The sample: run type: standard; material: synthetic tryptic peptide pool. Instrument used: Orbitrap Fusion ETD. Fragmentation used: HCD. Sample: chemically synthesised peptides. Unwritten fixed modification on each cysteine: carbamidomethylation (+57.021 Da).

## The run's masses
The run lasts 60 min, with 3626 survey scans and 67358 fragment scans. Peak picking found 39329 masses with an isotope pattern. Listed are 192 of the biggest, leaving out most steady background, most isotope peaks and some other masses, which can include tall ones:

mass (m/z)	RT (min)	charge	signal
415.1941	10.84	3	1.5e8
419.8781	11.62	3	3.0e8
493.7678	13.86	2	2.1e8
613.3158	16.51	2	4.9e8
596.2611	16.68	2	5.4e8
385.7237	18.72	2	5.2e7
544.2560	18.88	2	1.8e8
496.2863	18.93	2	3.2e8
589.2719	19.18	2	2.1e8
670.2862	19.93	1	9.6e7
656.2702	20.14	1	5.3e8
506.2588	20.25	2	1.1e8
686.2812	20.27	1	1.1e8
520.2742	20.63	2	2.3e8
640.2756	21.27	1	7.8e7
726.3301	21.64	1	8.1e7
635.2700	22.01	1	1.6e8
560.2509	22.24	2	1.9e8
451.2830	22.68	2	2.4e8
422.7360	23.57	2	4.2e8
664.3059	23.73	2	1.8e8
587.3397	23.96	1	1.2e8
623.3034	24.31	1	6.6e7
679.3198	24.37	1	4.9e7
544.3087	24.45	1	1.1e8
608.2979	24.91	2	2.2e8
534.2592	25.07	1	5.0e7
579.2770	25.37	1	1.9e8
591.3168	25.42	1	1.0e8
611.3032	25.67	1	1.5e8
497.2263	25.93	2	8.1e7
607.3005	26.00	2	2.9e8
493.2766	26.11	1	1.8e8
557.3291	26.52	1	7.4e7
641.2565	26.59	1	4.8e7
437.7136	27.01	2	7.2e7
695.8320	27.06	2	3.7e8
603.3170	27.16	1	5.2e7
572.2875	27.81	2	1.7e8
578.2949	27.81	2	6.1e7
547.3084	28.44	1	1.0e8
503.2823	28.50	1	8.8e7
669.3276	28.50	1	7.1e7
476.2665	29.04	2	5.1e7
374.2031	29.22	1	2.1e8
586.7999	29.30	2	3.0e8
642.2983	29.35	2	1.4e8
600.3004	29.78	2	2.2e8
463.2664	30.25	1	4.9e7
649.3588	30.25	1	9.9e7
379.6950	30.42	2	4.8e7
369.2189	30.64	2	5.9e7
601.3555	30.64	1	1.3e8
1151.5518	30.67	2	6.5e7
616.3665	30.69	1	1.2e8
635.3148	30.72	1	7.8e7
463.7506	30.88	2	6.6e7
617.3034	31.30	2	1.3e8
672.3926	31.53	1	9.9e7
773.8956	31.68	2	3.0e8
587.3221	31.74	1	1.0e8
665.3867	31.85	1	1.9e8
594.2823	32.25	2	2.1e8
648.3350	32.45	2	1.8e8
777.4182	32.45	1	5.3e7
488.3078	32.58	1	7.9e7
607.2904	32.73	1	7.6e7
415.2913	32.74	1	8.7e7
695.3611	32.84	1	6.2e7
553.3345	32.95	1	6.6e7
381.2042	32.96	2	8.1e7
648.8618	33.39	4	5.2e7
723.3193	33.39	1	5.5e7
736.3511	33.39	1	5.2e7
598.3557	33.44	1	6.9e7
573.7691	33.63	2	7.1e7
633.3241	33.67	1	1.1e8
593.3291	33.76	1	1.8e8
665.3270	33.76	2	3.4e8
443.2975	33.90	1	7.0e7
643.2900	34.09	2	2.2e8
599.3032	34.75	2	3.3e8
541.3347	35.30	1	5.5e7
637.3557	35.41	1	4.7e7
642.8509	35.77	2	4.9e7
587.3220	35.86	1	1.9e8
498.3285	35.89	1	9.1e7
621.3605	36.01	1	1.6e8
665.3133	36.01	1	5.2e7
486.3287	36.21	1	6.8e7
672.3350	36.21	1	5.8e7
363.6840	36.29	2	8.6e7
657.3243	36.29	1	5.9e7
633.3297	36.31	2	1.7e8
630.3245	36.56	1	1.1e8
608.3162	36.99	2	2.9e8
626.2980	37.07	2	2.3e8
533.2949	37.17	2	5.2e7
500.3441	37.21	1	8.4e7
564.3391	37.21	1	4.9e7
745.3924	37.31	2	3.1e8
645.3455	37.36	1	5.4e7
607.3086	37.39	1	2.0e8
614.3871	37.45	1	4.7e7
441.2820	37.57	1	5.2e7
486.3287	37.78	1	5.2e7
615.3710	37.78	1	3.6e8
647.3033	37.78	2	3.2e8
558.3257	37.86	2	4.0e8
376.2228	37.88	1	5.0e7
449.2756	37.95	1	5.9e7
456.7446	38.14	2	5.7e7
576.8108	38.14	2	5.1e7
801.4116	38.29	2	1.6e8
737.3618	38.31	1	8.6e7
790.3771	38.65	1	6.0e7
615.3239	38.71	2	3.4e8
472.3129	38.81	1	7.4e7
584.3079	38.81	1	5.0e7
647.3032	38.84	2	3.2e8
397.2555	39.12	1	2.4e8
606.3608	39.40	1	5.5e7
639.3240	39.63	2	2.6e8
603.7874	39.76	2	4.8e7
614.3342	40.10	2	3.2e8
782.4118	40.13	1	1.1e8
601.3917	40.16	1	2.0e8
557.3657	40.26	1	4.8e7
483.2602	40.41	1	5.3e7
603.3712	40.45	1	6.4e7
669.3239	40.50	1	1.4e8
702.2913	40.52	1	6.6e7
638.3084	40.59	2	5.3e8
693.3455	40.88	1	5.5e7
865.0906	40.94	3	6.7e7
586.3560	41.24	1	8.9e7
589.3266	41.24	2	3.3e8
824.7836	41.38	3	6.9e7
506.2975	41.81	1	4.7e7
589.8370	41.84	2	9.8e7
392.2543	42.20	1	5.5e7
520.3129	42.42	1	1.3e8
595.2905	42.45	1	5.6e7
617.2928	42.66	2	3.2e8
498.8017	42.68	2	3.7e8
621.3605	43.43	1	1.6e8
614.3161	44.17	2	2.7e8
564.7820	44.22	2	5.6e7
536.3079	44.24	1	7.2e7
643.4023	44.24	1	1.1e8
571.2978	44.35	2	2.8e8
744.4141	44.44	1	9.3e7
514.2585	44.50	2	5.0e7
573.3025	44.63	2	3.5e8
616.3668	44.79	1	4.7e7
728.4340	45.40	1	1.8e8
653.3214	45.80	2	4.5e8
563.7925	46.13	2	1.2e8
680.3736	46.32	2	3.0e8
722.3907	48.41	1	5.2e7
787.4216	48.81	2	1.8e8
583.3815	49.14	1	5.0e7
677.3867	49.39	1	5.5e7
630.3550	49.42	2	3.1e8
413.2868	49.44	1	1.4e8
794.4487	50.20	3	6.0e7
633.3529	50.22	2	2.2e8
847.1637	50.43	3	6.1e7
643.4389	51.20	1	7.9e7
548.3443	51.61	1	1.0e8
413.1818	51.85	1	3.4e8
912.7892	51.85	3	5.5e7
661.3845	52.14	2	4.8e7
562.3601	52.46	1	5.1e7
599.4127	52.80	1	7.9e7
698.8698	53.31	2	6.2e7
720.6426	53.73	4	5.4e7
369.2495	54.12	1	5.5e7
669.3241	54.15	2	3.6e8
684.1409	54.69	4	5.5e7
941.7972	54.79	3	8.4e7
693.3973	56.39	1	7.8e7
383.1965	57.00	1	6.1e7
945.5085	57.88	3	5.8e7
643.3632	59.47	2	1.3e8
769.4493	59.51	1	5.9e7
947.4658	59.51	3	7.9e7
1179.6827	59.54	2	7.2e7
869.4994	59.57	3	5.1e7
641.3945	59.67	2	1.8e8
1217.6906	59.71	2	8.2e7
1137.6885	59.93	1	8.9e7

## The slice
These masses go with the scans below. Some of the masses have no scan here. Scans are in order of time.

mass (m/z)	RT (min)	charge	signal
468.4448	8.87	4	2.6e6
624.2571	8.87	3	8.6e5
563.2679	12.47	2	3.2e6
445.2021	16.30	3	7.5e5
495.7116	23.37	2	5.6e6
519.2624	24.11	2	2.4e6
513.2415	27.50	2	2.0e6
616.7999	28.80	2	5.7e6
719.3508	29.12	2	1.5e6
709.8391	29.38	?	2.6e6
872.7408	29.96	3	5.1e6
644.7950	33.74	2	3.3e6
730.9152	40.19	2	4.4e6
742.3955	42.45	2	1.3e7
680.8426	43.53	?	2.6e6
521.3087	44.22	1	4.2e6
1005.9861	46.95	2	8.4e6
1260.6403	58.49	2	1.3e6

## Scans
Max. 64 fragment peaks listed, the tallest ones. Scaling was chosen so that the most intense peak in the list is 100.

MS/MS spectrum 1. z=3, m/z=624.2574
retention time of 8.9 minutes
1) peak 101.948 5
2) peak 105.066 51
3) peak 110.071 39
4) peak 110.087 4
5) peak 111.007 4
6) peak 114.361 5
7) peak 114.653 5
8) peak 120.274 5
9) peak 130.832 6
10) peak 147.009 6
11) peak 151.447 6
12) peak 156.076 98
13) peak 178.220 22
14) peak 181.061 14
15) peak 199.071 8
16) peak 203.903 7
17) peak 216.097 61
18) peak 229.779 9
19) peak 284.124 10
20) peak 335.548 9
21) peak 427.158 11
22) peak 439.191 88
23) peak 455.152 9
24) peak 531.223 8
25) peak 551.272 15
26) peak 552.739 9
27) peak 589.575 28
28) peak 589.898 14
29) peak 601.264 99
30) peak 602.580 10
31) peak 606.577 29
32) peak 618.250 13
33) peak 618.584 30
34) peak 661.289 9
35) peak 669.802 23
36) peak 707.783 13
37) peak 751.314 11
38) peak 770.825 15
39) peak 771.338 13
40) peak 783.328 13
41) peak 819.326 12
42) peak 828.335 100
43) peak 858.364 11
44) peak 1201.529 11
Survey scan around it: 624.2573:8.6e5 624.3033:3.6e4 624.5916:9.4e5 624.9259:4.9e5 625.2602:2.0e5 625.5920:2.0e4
Hits:
  SQDSDHPPSHDTQPGEH (99%)
Peaks accounted for: y15²⁺ 828.335 | y11²⁺ 601.264 | y1 156.076 | y4 439.191 | b2 216.097 | imm H 110.071 | precursor-NH3³⁺ 618.584 | y12²⁺ 669.802 | y14²⁺ 770.825 | y7 783.328 | y14²⁺ 13C 771.338 | precursor-H2O³⁺ 618.250 | b13-H2O²⁺ 707.783 | y15-H2O²⁺ 819.326 | y11 1201.529 | internal PGE 284.124 | internal DSDH 455.152 | y10²⁺ 552.739 | y12-NH3²⁺ 661.289 | b2-NH3 199.071

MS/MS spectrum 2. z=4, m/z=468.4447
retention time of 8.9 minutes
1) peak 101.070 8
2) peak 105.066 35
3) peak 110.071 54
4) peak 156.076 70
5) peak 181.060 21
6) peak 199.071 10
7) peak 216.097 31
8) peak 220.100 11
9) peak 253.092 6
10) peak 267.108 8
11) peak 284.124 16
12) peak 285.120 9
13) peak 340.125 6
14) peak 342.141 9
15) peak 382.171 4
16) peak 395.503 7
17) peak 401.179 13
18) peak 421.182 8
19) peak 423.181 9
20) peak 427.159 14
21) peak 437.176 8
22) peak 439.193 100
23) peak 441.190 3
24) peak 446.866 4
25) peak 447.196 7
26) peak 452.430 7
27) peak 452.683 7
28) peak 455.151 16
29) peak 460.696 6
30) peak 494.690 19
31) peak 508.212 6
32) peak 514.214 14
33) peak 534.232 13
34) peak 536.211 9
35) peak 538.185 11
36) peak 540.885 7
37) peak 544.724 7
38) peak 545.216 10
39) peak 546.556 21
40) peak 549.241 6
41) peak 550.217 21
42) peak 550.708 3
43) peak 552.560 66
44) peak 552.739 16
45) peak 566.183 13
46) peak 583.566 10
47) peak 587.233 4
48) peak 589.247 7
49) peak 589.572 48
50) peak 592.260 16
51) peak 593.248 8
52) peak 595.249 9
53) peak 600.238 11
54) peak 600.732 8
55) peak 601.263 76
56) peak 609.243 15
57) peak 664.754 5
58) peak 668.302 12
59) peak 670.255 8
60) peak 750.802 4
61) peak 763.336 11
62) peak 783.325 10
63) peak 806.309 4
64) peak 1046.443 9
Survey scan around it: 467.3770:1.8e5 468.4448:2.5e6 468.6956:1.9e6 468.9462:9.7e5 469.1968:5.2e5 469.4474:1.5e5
The same neutral mass as scan 1, in a different charge state and at about the same time. Shared peaks include scan 1's b2, y1, y4, y7, y10²⁺ and y11²⁺.
Hits:
  SQDSDHPPSHDTQPGEH (99%)
Peaks accounted for: y4 439.193 | y11²⁺ 601.263 | y1 156.076 | y15³⁺ 552.560 | imm H 110.071 | b2 216.097 | y11-H2O²⁺ 592.260 | y10²⁺ 552.739 | internal DSDH 455.151 | internal PGE 284.124 | y14³⁺ 514.214 | y11³⁺ 401.179 | internal PPSHD 534.232 | y6 668.302 | y4²⁺ 220.100 | y7 783.325 | b2-NH3 199.071 | y3 342.141 | b10-NH3²⁺ 536.211 | y16³⁺ 595.249 | y2 285.120 | internal SDHP 437.176 | y2-H2O 267.108 | imm Q 101.070 | y4-H2O 421.182 | internal DHPP 447.196 | b10²⁺ 544.724 | internal DH 253.092 | internal SDH 340.125 | y5-H2O 549.241 | y8²⁺ 460.696 | y12³⁺ 446.866

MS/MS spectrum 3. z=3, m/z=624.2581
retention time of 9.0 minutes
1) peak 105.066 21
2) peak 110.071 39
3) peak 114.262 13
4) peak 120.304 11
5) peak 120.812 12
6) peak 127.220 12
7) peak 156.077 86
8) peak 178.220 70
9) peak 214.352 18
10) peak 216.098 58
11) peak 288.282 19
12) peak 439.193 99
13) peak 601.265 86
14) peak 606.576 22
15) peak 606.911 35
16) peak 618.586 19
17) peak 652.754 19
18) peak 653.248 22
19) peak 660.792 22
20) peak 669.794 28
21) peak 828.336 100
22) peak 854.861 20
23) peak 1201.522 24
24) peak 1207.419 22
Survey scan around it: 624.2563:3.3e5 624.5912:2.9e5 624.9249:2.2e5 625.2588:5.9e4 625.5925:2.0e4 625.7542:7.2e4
Same precursor as scan 1 and at about the same time. Recurring here: scan 1's b2, y1, y4, y11, y11²⁺, y12²⁺ and y15²⁺.
Hits:
  SQDSDHPPSHDTQPGEH (90%)
Peaks accounted for: y15²⁺ 828.336 | y4 439.193 | y11²⁺ 601.265 | y1 156.077 | b2 216.098 | imm H 110.071 | y12²⁺ 669.794 | y11 1201.522 | b12²⁺ 13C 653.248 | y12-H2O²⁺ 660.792 | precursor-NH3³⁺ 618.586 | b12²⁺ 652.754

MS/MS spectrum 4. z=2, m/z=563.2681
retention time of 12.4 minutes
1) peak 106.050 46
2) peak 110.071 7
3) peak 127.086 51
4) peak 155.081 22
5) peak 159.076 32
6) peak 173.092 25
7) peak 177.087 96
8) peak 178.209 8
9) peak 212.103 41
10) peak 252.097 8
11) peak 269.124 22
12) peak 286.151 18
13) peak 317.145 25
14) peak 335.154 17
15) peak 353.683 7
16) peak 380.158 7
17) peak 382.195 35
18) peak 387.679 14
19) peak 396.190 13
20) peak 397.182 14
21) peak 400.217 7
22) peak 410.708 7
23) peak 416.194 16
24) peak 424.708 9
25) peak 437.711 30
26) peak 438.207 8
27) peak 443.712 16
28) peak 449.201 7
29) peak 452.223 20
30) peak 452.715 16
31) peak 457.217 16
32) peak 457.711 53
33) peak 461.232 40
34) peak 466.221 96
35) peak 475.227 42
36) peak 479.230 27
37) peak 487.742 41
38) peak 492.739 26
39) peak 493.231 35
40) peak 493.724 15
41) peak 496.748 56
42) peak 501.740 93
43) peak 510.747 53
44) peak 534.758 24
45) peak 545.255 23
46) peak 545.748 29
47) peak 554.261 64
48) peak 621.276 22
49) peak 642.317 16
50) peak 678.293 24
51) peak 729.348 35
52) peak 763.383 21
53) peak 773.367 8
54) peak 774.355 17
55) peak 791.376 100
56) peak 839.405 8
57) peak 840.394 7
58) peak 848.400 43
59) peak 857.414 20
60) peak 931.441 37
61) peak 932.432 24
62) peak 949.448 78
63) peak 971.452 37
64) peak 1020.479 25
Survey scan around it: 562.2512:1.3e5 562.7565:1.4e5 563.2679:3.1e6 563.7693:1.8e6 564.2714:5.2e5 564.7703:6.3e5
Hits:
  GPNQSHGIGTAS (99%)
Peaks accounted for: b8 791.376 | y2 177.087 | b11-H2O²⁺ 501.740 | b10 949.448 | precursor-H2O²⁺ 554.261 | b11²⁺ 510.747 | a2 127.086 | y1 106.050 | b9 848.400 | b10²⁺ 475.227 | internal PN 212.103 | b10-H2O 931.441 | y10 971.452 | y8 729.348 | y2-H2O 159.076 | y4-H2O 317.145 | internal TA 173.092 | b11 1020.479 | b7 678.293 | y11²⁺ 534.758 | b10-NH3 932.432 | b2 155.081 | b3 269.124 | b6 621.276 | a8 763.383 | y9 857.414 | y4 335.154 | b8-NH3 774.355 | b9-NH3²⁺ 416.194 | y7 642.317 | b8-NH3²⁺ 387.679 | b4 397.182 | b8²⁺ 396.190 | b9²⁺ 424.708 | b3-NH3 252.097 | b8-H2O 773.367 | y9-H2O 839.405 | imm H 110.071 | y9-NH3 840.394 | b4-NH3 380.158

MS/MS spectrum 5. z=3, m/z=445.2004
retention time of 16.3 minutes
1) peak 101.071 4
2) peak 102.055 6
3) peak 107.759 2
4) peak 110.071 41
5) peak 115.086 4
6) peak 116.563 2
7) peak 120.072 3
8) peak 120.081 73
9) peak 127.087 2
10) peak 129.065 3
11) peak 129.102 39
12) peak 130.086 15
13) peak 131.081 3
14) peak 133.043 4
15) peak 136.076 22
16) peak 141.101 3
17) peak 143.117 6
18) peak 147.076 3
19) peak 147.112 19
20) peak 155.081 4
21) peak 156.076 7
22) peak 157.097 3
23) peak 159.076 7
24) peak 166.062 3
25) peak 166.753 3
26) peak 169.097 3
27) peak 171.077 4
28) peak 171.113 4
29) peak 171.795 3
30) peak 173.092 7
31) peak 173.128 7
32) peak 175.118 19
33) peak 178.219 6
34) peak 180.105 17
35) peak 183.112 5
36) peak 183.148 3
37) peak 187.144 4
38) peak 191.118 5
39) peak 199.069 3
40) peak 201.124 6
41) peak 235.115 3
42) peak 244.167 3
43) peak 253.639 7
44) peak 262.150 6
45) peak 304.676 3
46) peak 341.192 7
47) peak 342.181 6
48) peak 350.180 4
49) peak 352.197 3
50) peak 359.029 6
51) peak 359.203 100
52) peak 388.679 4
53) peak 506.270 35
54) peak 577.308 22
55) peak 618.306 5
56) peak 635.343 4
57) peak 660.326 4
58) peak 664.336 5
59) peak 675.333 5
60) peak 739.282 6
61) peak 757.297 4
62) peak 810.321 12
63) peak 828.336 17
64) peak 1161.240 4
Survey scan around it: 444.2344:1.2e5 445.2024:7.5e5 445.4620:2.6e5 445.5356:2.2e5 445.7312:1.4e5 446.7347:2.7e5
Hits:
  VGHCESSAFPSR (90%)
Peaks accounted for: y3 359.203 | imm F 120.081 | imm H 110.071 | a2 129.102 | y4 506.270 | y5 577.308 | y1 175.118 | y3²⁺ 180.105 | b8 828.336 | b8-H2O 810.321 | y4²⁺ 253.639 | y3-H2O 341.192 | internal SA 159.076 | y2 262.150 | imm E 102.055 | y3-NH3 342.181 | b7-H2O 739.282 | y6 664.336 | imm C(cam) 133.043 | b7 757.297 | b2 157.097 | internal SA-CO 131.081

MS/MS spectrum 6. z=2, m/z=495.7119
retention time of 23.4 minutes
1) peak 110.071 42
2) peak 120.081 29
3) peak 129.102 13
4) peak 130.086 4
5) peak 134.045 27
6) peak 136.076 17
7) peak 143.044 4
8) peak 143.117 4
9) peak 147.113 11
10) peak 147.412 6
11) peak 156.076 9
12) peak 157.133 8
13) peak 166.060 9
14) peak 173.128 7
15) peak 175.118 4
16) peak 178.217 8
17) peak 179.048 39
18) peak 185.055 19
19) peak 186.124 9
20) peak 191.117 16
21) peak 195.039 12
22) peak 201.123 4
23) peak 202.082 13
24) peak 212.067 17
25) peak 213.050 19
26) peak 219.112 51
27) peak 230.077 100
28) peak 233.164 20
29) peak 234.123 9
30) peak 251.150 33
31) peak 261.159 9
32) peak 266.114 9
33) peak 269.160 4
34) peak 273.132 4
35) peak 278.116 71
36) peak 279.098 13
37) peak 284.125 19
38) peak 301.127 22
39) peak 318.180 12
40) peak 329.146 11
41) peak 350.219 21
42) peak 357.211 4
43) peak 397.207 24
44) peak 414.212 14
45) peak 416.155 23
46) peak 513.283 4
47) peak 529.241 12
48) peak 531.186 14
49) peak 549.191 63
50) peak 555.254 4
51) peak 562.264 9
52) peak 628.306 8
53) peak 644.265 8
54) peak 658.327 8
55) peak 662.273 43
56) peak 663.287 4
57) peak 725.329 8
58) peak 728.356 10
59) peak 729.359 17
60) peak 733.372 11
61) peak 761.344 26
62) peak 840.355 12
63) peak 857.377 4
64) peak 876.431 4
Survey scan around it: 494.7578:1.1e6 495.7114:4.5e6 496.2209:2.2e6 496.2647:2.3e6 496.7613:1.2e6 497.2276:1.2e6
Hits:
  DNVIHYDD (99%)
Peaks accounted for: b2 230.077 | y4 549.191 | y5 662.273 | imm H 110.071 | y1 134.045 | y6 761.344 | internal HYD 416.155 | internal VIH 350.219 | b2-NH3 213.050 | imm Y 136.076 | b2-H2O 212.067 | internal IHY 414.212 | y4-H2O 531.186 | a2 202.082 | b7-NH3 840.355 | internal IHYD 529.241 | b3 329.146 | b5-NH3 562.264 | b6-NH3 725.329 | y5-H2O 644.265 | internal VIHY 513.283 | b7 857.377 | y5 13C 663.287

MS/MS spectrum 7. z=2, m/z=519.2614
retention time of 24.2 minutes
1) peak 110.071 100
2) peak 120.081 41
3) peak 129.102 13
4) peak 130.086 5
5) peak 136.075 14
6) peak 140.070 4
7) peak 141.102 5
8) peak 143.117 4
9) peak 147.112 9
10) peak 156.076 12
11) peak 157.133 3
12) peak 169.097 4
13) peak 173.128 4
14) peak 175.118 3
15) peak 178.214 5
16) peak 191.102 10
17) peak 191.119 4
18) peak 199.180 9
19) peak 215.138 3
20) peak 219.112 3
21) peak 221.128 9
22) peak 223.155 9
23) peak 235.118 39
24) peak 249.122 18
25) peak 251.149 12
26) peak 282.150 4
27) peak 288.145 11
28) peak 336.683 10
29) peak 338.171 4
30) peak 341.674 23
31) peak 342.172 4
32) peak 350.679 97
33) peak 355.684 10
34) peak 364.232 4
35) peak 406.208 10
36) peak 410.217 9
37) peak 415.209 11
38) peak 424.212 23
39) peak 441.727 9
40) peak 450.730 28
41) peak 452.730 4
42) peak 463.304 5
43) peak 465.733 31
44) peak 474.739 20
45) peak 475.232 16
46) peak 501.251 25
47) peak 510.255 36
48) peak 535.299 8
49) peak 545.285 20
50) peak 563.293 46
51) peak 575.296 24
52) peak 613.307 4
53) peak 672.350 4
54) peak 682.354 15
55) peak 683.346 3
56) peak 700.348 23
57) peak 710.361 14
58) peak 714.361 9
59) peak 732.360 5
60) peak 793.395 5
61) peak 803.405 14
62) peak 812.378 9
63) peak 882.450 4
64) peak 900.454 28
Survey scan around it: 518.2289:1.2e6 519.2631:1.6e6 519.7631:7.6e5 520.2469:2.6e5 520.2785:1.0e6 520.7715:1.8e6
Hits:
  HPAGSLHFTA (99%)
Peaks accounted for: imm H 110.071 | b7²⁺ 350.679 | b6 563.293 | imm F 120.081 | b2 235.118 | precursor-H2O²⁺ 510.255 | b9-H2O²⁺ 465.733 | y9²⁺ 450.730 | y9 900.454 | b7 700.348 | b8²⁺ 424.212 | b7-H2O²⁺ 341.674 | b9²⁺ 474.739 | b6-H2O 545.285 | internal FT 249.122 | y4 475.232 | y8 803.405 | internal LH 251.149 | b8-H2O²⁺ 415.209 | b3-H2O 288.145 | y2 191.102 | y9-H2O²⁺ 441.727 | y7-H2O 714.361 | internal FT-CO 221.128 | internal LH-CO 223.155 | a6 535.299 | y7 732.360 | internal PA-CO 141.102 | y3 338.171 | a7 672.350 | internal PA 169.097 | b6²⁺ 282.150 | y9-H2O 882.450 | b7-H2O²⁺ 13C 342.172

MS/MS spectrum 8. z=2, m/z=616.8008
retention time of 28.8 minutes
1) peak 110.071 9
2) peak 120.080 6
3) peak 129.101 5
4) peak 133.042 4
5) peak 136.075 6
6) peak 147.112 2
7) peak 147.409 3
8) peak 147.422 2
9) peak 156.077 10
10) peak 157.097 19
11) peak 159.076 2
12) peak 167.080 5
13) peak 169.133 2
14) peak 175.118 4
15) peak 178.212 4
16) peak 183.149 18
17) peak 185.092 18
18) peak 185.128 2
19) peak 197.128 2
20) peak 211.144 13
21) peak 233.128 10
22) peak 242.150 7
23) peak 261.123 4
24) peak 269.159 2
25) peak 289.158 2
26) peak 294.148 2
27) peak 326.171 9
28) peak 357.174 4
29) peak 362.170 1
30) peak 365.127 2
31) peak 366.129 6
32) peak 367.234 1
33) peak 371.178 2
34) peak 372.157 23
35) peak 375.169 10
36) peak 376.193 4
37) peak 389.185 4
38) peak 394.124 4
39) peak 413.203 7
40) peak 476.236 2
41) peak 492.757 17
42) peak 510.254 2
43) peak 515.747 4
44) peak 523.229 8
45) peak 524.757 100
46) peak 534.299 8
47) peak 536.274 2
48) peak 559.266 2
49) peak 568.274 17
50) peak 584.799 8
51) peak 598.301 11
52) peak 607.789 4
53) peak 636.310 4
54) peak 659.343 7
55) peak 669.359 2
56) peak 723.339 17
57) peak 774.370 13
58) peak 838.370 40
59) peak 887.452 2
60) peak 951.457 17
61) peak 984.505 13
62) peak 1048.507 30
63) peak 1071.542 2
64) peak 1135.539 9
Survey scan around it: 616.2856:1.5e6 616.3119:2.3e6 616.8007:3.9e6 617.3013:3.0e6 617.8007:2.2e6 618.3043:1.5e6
Hits:
  PSPLDSIM[Oxidation]SNR (99%)
Peaks accounted for: y9²⁺ 524.757 | y7 838.370 | y9 1048.507 | a2 157.097 | internal PL-CO 183.149 | b2 185.092 | y9-CH4SO²⁺ 492.757 | y6 723.339 | y10²⁺ 568.274 | y8 951.457 | y9-CH4SO 984.505 | y7-CH4SO 774.370 | internal PL 211.144 | internal IM[Oxidation]-CO 233.128 | internal PLD 326.171 | y10 1135.539 | precursor-CH4SO²⁺ 584.799 | y4 523.229 | y6-CH4SO 659.343 | internal SPLD 413.203 | b2-H2O 167.080 | y9-H2O²⁺ 515.747 | y5 636.310 | precursor-H2O²⁺ 607.789 | y3 376.193 | y1 175.118 | internal IM[Oxidation] 261.123 | b5 510.254 | y10-CH4SO 1071.542 | y8-CH4SO 887.452 | y10-CH4SO²⁺ 536.274 | y8²⁺ 476.236 | y10-H2O²⁺ 559.266 | y2 289.158

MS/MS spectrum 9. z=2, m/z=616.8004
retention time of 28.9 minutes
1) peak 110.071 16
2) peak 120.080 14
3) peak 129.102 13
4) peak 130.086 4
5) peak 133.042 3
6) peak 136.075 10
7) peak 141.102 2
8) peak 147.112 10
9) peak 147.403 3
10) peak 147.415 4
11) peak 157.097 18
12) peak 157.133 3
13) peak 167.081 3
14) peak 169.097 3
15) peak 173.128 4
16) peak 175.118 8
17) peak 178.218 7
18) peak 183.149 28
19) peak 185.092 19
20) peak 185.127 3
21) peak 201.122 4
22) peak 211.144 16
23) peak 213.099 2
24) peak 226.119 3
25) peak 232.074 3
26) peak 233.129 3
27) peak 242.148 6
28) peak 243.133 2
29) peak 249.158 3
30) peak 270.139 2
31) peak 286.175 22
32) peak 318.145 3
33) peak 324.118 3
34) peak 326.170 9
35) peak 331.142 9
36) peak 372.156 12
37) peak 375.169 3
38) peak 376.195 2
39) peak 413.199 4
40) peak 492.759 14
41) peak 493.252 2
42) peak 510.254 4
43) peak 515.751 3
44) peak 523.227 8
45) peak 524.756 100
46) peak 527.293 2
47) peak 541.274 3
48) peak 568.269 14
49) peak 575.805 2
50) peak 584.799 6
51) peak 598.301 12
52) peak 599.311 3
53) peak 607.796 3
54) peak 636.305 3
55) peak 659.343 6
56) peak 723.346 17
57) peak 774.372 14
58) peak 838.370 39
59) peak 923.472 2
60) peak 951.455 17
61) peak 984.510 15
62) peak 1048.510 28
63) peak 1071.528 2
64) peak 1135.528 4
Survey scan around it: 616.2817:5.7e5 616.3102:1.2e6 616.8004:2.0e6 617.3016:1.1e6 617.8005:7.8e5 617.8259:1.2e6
The same precursor as scan 8 and at about the same time. Recurring here: scan 8's y5, y6, y7, y8, y9, y9²⁺, y10 and y10²⁺.
Hits:
  PSPLDSIM[Oxidation]SNR (99%)
Peaks accounted for: y9²⁺ 524.756 | y7 838.370 | y9 1048.510 | internal PL-CO 183.149 | b2 185.092 | a2 157.097 | y6 723.346 | y8 951.455 | internal PL 211.144 | y9-CH4SO 984.510 | y9-CH4SO²⁺ 492.759 | y7-CH4SO 774.372 | y10²⁺ 568.269 | internal PLD 326.170 | y4 523.227 | y1 175.118 | y6-CH4SO 659.343 | precursor-CH4SO²⁺ 584.799 | internal SI 201.122 | b5 510.254 | internal SI-CO 173.128 | y10 1135.528 | internal SPLD 413.199 | precursor-H2O²⁺ 607.796 | y9-H2O²⁺ 515.751 | y5 636.305 | b2-H2O 167.081 | y9-CH4SO²⁺ 13C 493.252 | y10-CH4SO 1071.528 | y3 376.195

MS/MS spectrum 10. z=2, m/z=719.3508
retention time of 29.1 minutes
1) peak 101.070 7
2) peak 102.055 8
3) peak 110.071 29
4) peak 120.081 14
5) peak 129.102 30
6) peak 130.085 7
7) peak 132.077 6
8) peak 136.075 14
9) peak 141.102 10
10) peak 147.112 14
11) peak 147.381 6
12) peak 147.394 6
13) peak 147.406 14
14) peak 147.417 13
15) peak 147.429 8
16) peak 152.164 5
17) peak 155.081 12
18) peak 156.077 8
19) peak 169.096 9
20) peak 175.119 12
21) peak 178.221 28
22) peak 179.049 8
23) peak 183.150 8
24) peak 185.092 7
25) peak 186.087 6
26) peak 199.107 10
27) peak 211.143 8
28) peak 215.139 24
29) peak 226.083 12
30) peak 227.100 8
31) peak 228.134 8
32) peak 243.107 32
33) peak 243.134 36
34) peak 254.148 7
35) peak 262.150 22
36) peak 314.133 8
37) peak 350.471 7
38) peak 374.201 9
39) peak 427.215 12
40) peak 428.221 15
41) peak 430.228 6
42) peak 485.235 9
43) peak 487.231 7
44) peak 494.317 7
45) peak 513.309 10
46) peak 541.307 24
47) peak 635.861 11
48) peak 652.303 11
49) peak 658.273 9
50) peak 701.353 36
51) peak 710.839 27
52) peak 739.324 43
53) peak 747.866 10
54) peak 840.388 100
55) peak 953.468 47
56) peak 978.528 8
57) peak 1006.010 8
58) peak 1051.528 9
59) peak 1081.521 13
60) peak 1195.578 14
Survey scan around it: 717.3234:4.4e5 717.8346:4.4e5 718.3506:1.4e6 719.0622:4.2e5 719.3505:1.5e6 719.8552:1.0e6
Hits:
  IENQLTSNFESR (99%)
Peaks accounted for: y7 840.388 | y8 953.468 | b2 243.134 | internal NQ 243.107 | precursor-NH3²⁺ 710.839 | a2 215.139 | y2 262.150 | y10 1195.578 | imm F 120.081 | y9 1081.521 | y1 175.119 | y5 652.303 | b4 485.235 | imm E 102.055 | imm Q 101.070 | internal QLTS 430.228

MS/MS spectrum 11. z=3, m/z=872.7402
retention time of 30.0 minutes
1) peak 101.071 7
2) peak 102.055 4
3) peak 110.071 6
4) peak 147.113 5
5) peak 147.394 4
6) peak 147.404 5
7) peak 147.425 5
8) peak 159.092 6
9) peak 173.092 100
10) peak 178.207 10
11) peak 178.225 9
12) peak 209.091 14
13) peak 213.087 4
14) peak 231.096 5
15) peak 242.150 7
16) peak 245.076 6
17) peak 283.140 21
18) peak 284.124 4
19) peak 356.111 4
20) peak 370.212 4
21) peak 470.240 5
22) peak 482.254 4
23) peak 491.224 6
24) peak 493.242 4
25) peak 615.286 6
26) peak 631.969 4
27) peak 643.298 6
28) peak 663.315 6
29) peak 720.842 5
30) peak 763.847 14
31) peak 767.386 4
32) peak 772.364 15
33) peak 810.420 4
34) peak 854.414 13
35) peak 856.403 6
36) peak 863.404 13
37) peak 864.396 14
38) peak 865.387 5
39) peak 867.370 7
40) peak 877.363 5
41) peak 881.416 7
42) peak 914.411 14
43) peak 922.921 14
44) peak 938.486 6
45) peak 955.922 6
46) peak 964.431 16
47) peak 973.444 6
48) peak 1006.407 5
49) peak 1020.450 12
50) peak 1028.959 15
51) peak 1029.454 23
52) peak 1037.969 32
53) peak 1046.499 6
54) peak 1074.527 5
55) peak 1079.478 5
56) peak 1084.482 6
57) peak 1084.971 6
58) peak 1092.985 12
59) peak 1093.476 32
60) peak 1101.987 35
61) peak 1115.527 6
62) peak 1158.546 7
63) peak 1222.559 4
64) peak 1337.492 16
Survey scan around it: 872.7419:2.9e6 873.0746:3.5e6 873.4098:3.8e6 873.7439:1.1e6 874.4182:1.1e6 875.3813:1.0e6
Hits:
  QLEHQSSAPHNISNWDTEQIQPG (99%)
Peaks accounted for: y2 173.092 | b19²⁺ 1101.987 | b19-NH3²⁺ 1093.476 | b18²⁺ 1037.969 | b18-NH3²⁺ 1029.454 | y3-H2O 283.140 | b17-H2O²⁺ 964.431 | b18-H2O²⁺ 1028.959 | y7 772.364 | b14-NH3²⁺ 763.847 | b16²⁺ 922.921 | b16-NH3²⁺ 914.411 | b8-NH3 864.396 | b8-H2O 863.404 | b19-H2O²⁺ 1092.985 | a1 101.071 | b20²⁺ 1158.546 | b2 242.150 | b8 881.416 | b4-NH3 491.224 | b17²⁺ 973.444 | imm W 159.092 | y19-NH3²⁺ 1046.499 | b15-H2O²⁺ 856.403 | imm H 110.071 | b12-NH3²⁺ 663.315 | b10 1115.527 | b11²⁺ 615.286 | b15²⁺ 865.387 | internal TE 231.096 | b21²⁺ 1222.559 | internal TE-H2O 213.087 | internal QIQ 370.212 | imm E 102.055 | y3-NH3 284.124

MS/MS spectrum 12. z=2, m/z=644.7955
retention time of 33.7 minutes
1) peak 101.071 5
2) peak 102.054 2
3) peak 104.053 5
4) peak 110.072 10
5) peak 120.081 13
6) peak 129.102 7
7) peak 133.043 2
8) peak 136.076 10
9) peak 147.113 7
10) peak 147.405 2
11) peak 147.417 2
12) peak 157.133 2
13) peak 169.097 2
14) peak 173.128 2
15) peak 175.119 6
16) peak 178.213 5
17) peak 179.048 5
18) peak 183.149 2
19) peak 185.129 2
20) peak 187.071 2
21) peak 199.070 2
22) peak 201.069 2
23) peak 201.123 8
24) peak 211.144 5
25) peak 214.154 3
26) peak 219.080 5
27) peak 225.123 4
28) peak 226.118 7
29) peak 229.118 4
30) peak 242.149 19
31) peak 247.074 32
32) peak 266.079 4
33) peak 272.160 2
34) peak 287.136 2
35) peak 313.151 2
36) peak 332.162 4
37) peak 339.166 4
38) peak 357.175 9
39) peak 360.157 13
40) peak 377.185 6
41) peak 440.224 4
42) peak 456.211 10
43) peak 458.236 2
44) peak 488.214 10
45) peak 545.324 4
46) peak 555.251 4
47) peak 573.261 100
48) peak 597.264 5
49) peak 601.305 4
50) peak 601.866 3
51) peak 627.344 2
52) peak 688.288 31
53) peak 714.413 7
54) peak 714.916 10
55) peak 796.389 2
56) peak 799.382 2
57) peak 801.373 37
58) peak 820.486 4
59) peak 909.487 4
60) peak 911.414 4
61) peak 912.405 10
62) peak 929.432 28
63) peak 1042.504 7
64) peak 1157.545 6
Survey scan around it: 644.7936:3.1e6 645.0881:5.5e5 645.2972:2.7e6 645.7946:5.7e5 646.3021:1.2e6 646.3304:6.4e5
Hits:
  MDIQLDPARDD (99%)
Peaks accounted for: y5 573.261 | y7 801.373 | b2 247.074 | y6 688.288 | y8 929.432 | internal IQ 242.149 | b3 360.157 | y8-H2O²⁺ 456.211 | b4 488.214 | y8-NH3 912.405 | internal DIQ 357.175 | internal DI-CO 201.123 | y9 1042.504 | y10 1157.545 | imm M 104.053 | imm Q 101.071 | a2 219.080 | y5-H2O 555.251 | b5 601.305 | a3 332.162 | internal DI 229.118 | internal DPAR 440.224 | y8-H2O 911.414 | internal IQ-CO 214.154 | internal PA 169.097 | y5²⁺ 287.136

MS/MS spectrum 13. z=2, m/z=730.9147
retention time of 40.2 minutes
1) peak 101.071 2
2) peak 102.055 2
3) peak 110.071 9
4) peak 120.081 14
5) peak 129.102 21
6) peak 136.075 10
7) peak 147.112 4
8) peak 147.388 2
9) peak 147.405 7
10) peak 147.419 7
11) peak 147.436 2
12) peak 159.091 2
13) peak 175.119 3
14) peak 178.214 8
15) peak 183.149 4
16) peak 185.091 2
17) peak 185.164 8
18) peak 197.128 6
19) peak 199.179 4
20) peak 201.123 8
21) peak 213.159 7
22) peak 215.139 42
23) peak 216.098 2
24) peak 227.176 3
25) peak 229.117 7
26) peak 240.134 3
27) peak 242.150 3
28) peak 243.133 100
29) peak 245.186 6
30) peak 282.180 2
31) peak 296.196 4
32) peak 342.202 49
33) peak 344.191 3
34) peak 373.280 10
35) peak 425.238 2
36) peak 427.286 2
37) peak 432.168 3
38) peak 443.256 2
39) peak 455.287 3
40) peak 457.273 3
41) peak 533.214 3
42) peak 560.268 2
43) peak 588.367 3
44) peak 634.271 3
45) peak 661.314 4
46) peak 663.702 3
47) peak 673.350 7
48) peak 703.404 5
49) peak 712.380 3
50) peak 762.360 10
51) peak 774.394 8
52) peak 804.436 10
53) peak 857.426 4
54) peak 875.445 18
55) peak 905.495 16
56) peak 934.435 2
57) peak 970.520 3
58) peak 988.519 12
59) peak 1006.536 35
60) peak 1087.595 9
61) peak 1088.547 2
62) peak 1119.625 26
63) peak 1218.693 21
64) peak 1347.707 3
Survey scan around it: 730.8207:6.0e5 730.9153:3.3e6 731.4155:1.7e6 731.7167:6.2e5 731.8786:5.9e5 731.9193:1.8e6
Hits:
  IEVLTTTDSQKLL (99%)
Peaks accounted for: b2 243.133 | b3 342.202 | a2 215.139 | y9 1006.536 | y10 1119.625 | y11 1218.693 | y8 905.495 | y9-H2O 988.519 | y3 373.280 | y7 804.436 | internal EV-CO 201.123 | internal VL-CO 185.164 | internal EV 229.117 | internal VL 213.159 | y2 245.186 | y6 703.404 | internal SQKL 457.273 | internal SQK 344.191 | b4 455.287 | y5 588.367 | internal TDSQ 432.168 | y2-H2O 227.176 | imm Q 101.071 | internal SQ 216.098 | internal EVLT 443.256 | imm E 102.055 | a4 427.286 | b10 1088.547

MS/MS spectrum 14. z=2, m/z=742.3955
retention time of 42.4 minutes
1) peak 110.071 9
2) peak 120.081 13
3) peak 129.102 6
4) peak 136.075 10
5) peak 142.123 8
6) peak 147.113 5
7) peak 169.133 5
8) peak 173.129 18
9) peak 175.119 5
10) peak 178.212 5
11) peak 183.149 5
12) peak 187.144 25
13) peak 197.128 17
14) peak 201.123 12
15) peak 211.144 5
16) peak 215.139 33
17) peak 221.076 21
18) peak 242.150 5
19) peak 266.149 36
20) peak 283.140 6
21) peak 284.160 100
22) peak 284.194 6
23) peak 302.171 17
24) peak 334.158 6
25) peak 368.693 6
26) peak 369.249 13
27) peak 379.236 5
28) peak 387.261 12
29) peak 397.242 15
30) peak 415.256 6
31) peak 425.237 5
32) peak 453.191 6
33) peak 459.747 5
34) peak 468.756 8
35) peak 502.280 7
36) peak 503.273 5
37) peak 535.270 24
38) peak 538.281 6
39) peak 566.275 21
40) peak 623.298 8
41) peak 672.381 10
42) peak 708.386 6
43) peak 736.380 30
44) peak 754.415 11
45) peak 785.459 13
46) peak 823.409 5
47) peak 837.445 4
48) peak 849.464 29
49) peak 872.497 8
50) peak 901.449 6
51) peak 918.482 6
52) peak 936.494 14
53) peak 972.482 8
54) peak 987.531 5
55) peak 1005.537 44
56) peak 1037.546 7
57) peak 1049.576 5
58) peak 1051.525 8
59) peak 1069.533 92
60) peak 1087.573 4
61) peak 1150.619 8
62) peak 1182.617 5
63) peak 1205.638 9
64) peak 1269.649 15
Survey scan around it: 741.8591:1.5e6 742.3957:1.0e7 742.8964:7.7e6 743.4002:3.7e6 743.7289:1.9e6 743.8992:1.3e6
Hits:
  ITSLPAM[Oxidation]HLGLLSD (99%)
Peaks accounted for: b3-H2O 284.160 | y10 1069.533 | y10-CH4SO 1005.537 | b2 215.139 | a2 187.144 | y10²⁺ 535.270 | y2 221.076 | internal PAM[Oxidation]HL 566.275 | internal SL-CO 173.129 | b3 302.171 | b2-H2O 197.128 | y12 1269.649 | b4-H2O 397.242 | internal SL 201.123 | a4 387.261 | y7 754.415 | y12-CH4SO 1205.638 | imm H 110.071 | y10-H2O 1051.525 | b11 1150.619 | internal PAM[Oxidation]HLG 623.298 | y9 972.482 | b10 1037.546 | y3 334.158 | internal PAM[Oxidation]H 453.191 | internal LGL 284.194 | y8 901.449 | b4 415.256 | internal LP-CO 183.149 | internal LP 211.144 | y10-CH4SO²⁺ 503.273 | y11 1182.617 | y8-CH4SO 837.445

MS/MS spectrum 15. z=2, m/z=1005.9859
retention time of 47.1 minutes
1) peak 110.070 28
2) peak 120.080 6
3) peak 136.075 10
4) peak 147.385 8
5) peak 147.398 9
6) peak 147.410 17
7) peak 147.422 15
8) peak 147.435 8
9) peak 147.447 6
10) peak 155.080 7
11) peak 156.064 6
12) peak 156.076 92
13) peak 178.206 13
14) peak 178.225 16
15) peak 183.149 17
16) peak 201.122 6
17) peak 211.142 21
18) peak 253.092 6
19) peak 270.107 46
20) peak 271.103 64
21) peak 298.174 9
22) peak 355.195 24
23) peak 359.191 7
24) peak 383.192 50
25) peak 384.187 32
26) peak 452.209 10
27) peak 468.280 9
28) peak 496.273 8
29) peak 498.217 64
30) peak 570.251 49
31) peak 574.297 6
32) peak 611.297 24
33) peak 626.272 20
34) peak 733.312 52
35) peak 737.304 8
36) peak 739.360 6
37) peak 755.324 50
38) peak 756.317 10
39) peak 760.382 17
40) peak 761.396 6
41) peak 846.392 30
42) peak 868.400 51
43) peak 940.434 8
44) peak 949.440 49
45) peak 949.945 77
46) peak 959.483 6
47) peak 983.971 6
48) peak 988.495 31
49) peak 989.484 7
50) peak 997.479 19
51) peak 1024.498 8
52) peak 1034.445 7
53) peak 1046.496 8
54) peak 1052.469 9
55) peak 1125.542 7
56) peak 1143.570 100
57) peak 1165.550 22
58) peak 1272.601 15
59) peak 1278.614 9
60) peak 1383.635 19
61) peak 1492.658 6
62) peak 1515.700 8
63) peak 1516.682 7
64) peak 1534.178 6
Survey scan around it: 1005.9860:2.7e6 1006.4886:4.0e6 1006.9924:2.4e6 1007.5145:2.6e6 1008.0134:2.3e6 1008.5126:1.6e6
Hits:
  IPGDLDQEPSLLYADLDH (99%)
Peaks accounted for: y10 1143.570 | y1 156.076 | y17²⁺ 13C 949.945 | y2 271.103 | internal PGDLD 498.217 | y6 733.312 | b8 868.400 | b4 383.192 | y17²⁺ 949.440 | y5 570.251 | internal PGD 270.107 | y3 384.187 | y7 846.392 | imm H 110.070 | a4 355.195 | b6 611.297 | b11 1165.550 | b2 211.142 | internal PGDLDQ 626.272 | y12-NH3 1383.635 | precursor-NH3²⁺ 997.479 | a2 183.149 | y11 1272.601 | imm Y 136.075 | b10 1052.469 | a5 468.280 | internal PSL 298.174 | b5 496.273 | y13 1515.700 | a10 1024.498 | y17-H2O²⁺ 940.434 | y9 1046.496 | y13 13C 1516.682 | internal PG 155.080 | y10-H2O 1125.542 | internal SL 201.122 | y8 959.483 | y2-H2O 253.092 | b7 739.360

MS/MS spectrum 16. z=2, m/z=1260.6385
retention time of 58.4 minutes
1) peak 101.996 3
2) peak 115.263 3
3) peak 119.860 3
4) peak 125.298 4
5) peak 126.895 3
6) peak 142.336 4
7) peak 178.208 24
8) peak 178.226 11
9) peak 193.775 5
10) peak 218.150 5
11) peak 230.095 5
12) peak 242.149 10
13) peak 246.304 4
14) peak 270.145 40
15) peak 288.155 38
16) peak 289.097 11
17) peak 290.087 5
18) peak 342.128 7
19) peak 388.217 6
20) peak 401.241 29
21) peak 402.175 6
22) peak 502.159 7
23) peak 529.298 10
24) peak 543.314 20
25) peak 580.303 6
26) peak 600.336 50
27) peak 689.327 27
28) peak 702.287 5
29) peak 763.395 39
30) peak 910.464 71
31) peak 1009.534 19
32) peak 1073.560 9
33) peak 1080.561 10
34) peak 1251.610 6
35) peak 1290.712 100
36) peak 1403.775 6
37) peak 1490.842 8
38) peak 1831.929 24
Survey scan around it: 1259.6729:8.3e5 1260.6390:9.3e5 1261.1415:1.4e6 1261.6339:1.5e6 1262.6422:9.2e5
Hits:
  LQWTCPEDSLPLAVFYGPLDAK (90%)
Peaks accounted for: y12 1290.712 | y8 910.464 | y6 600.336 | y7 763.395 | y17 1831.929 | y5 543.314 | y9 1009.534 | y10 1080.561 | b2 242.149 | y14 1490.842 | internal PED 342.128 | internal CPED 502.159 | precursor-H2O²⁺ 1251.610 | y13 1403.775 | y2 218.150

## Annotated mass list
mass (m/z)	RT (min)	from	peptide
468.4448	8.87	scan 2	SQDSDHPPSHDTQPGEH
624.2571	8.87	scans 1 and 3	SQDSDHPPSHDTQPGEH
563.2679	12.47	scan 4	GPNQSHGIGTAS
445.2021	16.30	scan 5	VGHCESSAFPSR
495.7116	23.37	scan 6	DNVIHYDD
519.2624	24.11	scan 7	HPAGSLHFTA
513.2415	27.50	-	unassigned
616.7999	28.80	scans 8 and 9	PSPLDSIM[Oxidation]SNR
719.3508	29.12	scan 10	IENQLTSNFESR
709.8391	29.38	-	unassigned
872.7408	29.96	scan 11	QLEHQSSAPHNISNWDTEQIQPG
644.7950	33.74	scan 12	MDIQLDPARDD
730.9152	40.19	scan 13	IEVLTTTDSQKLL
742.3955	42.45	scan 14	ITSLPAM[Oxidation]HLGLLSD
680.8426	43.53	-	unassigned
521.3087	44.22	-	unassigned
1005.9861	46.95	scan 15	IPGDLDQEPSLLYADLDH
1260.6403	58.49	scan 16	LQWTCPEDSLPLAVFYGPLDAK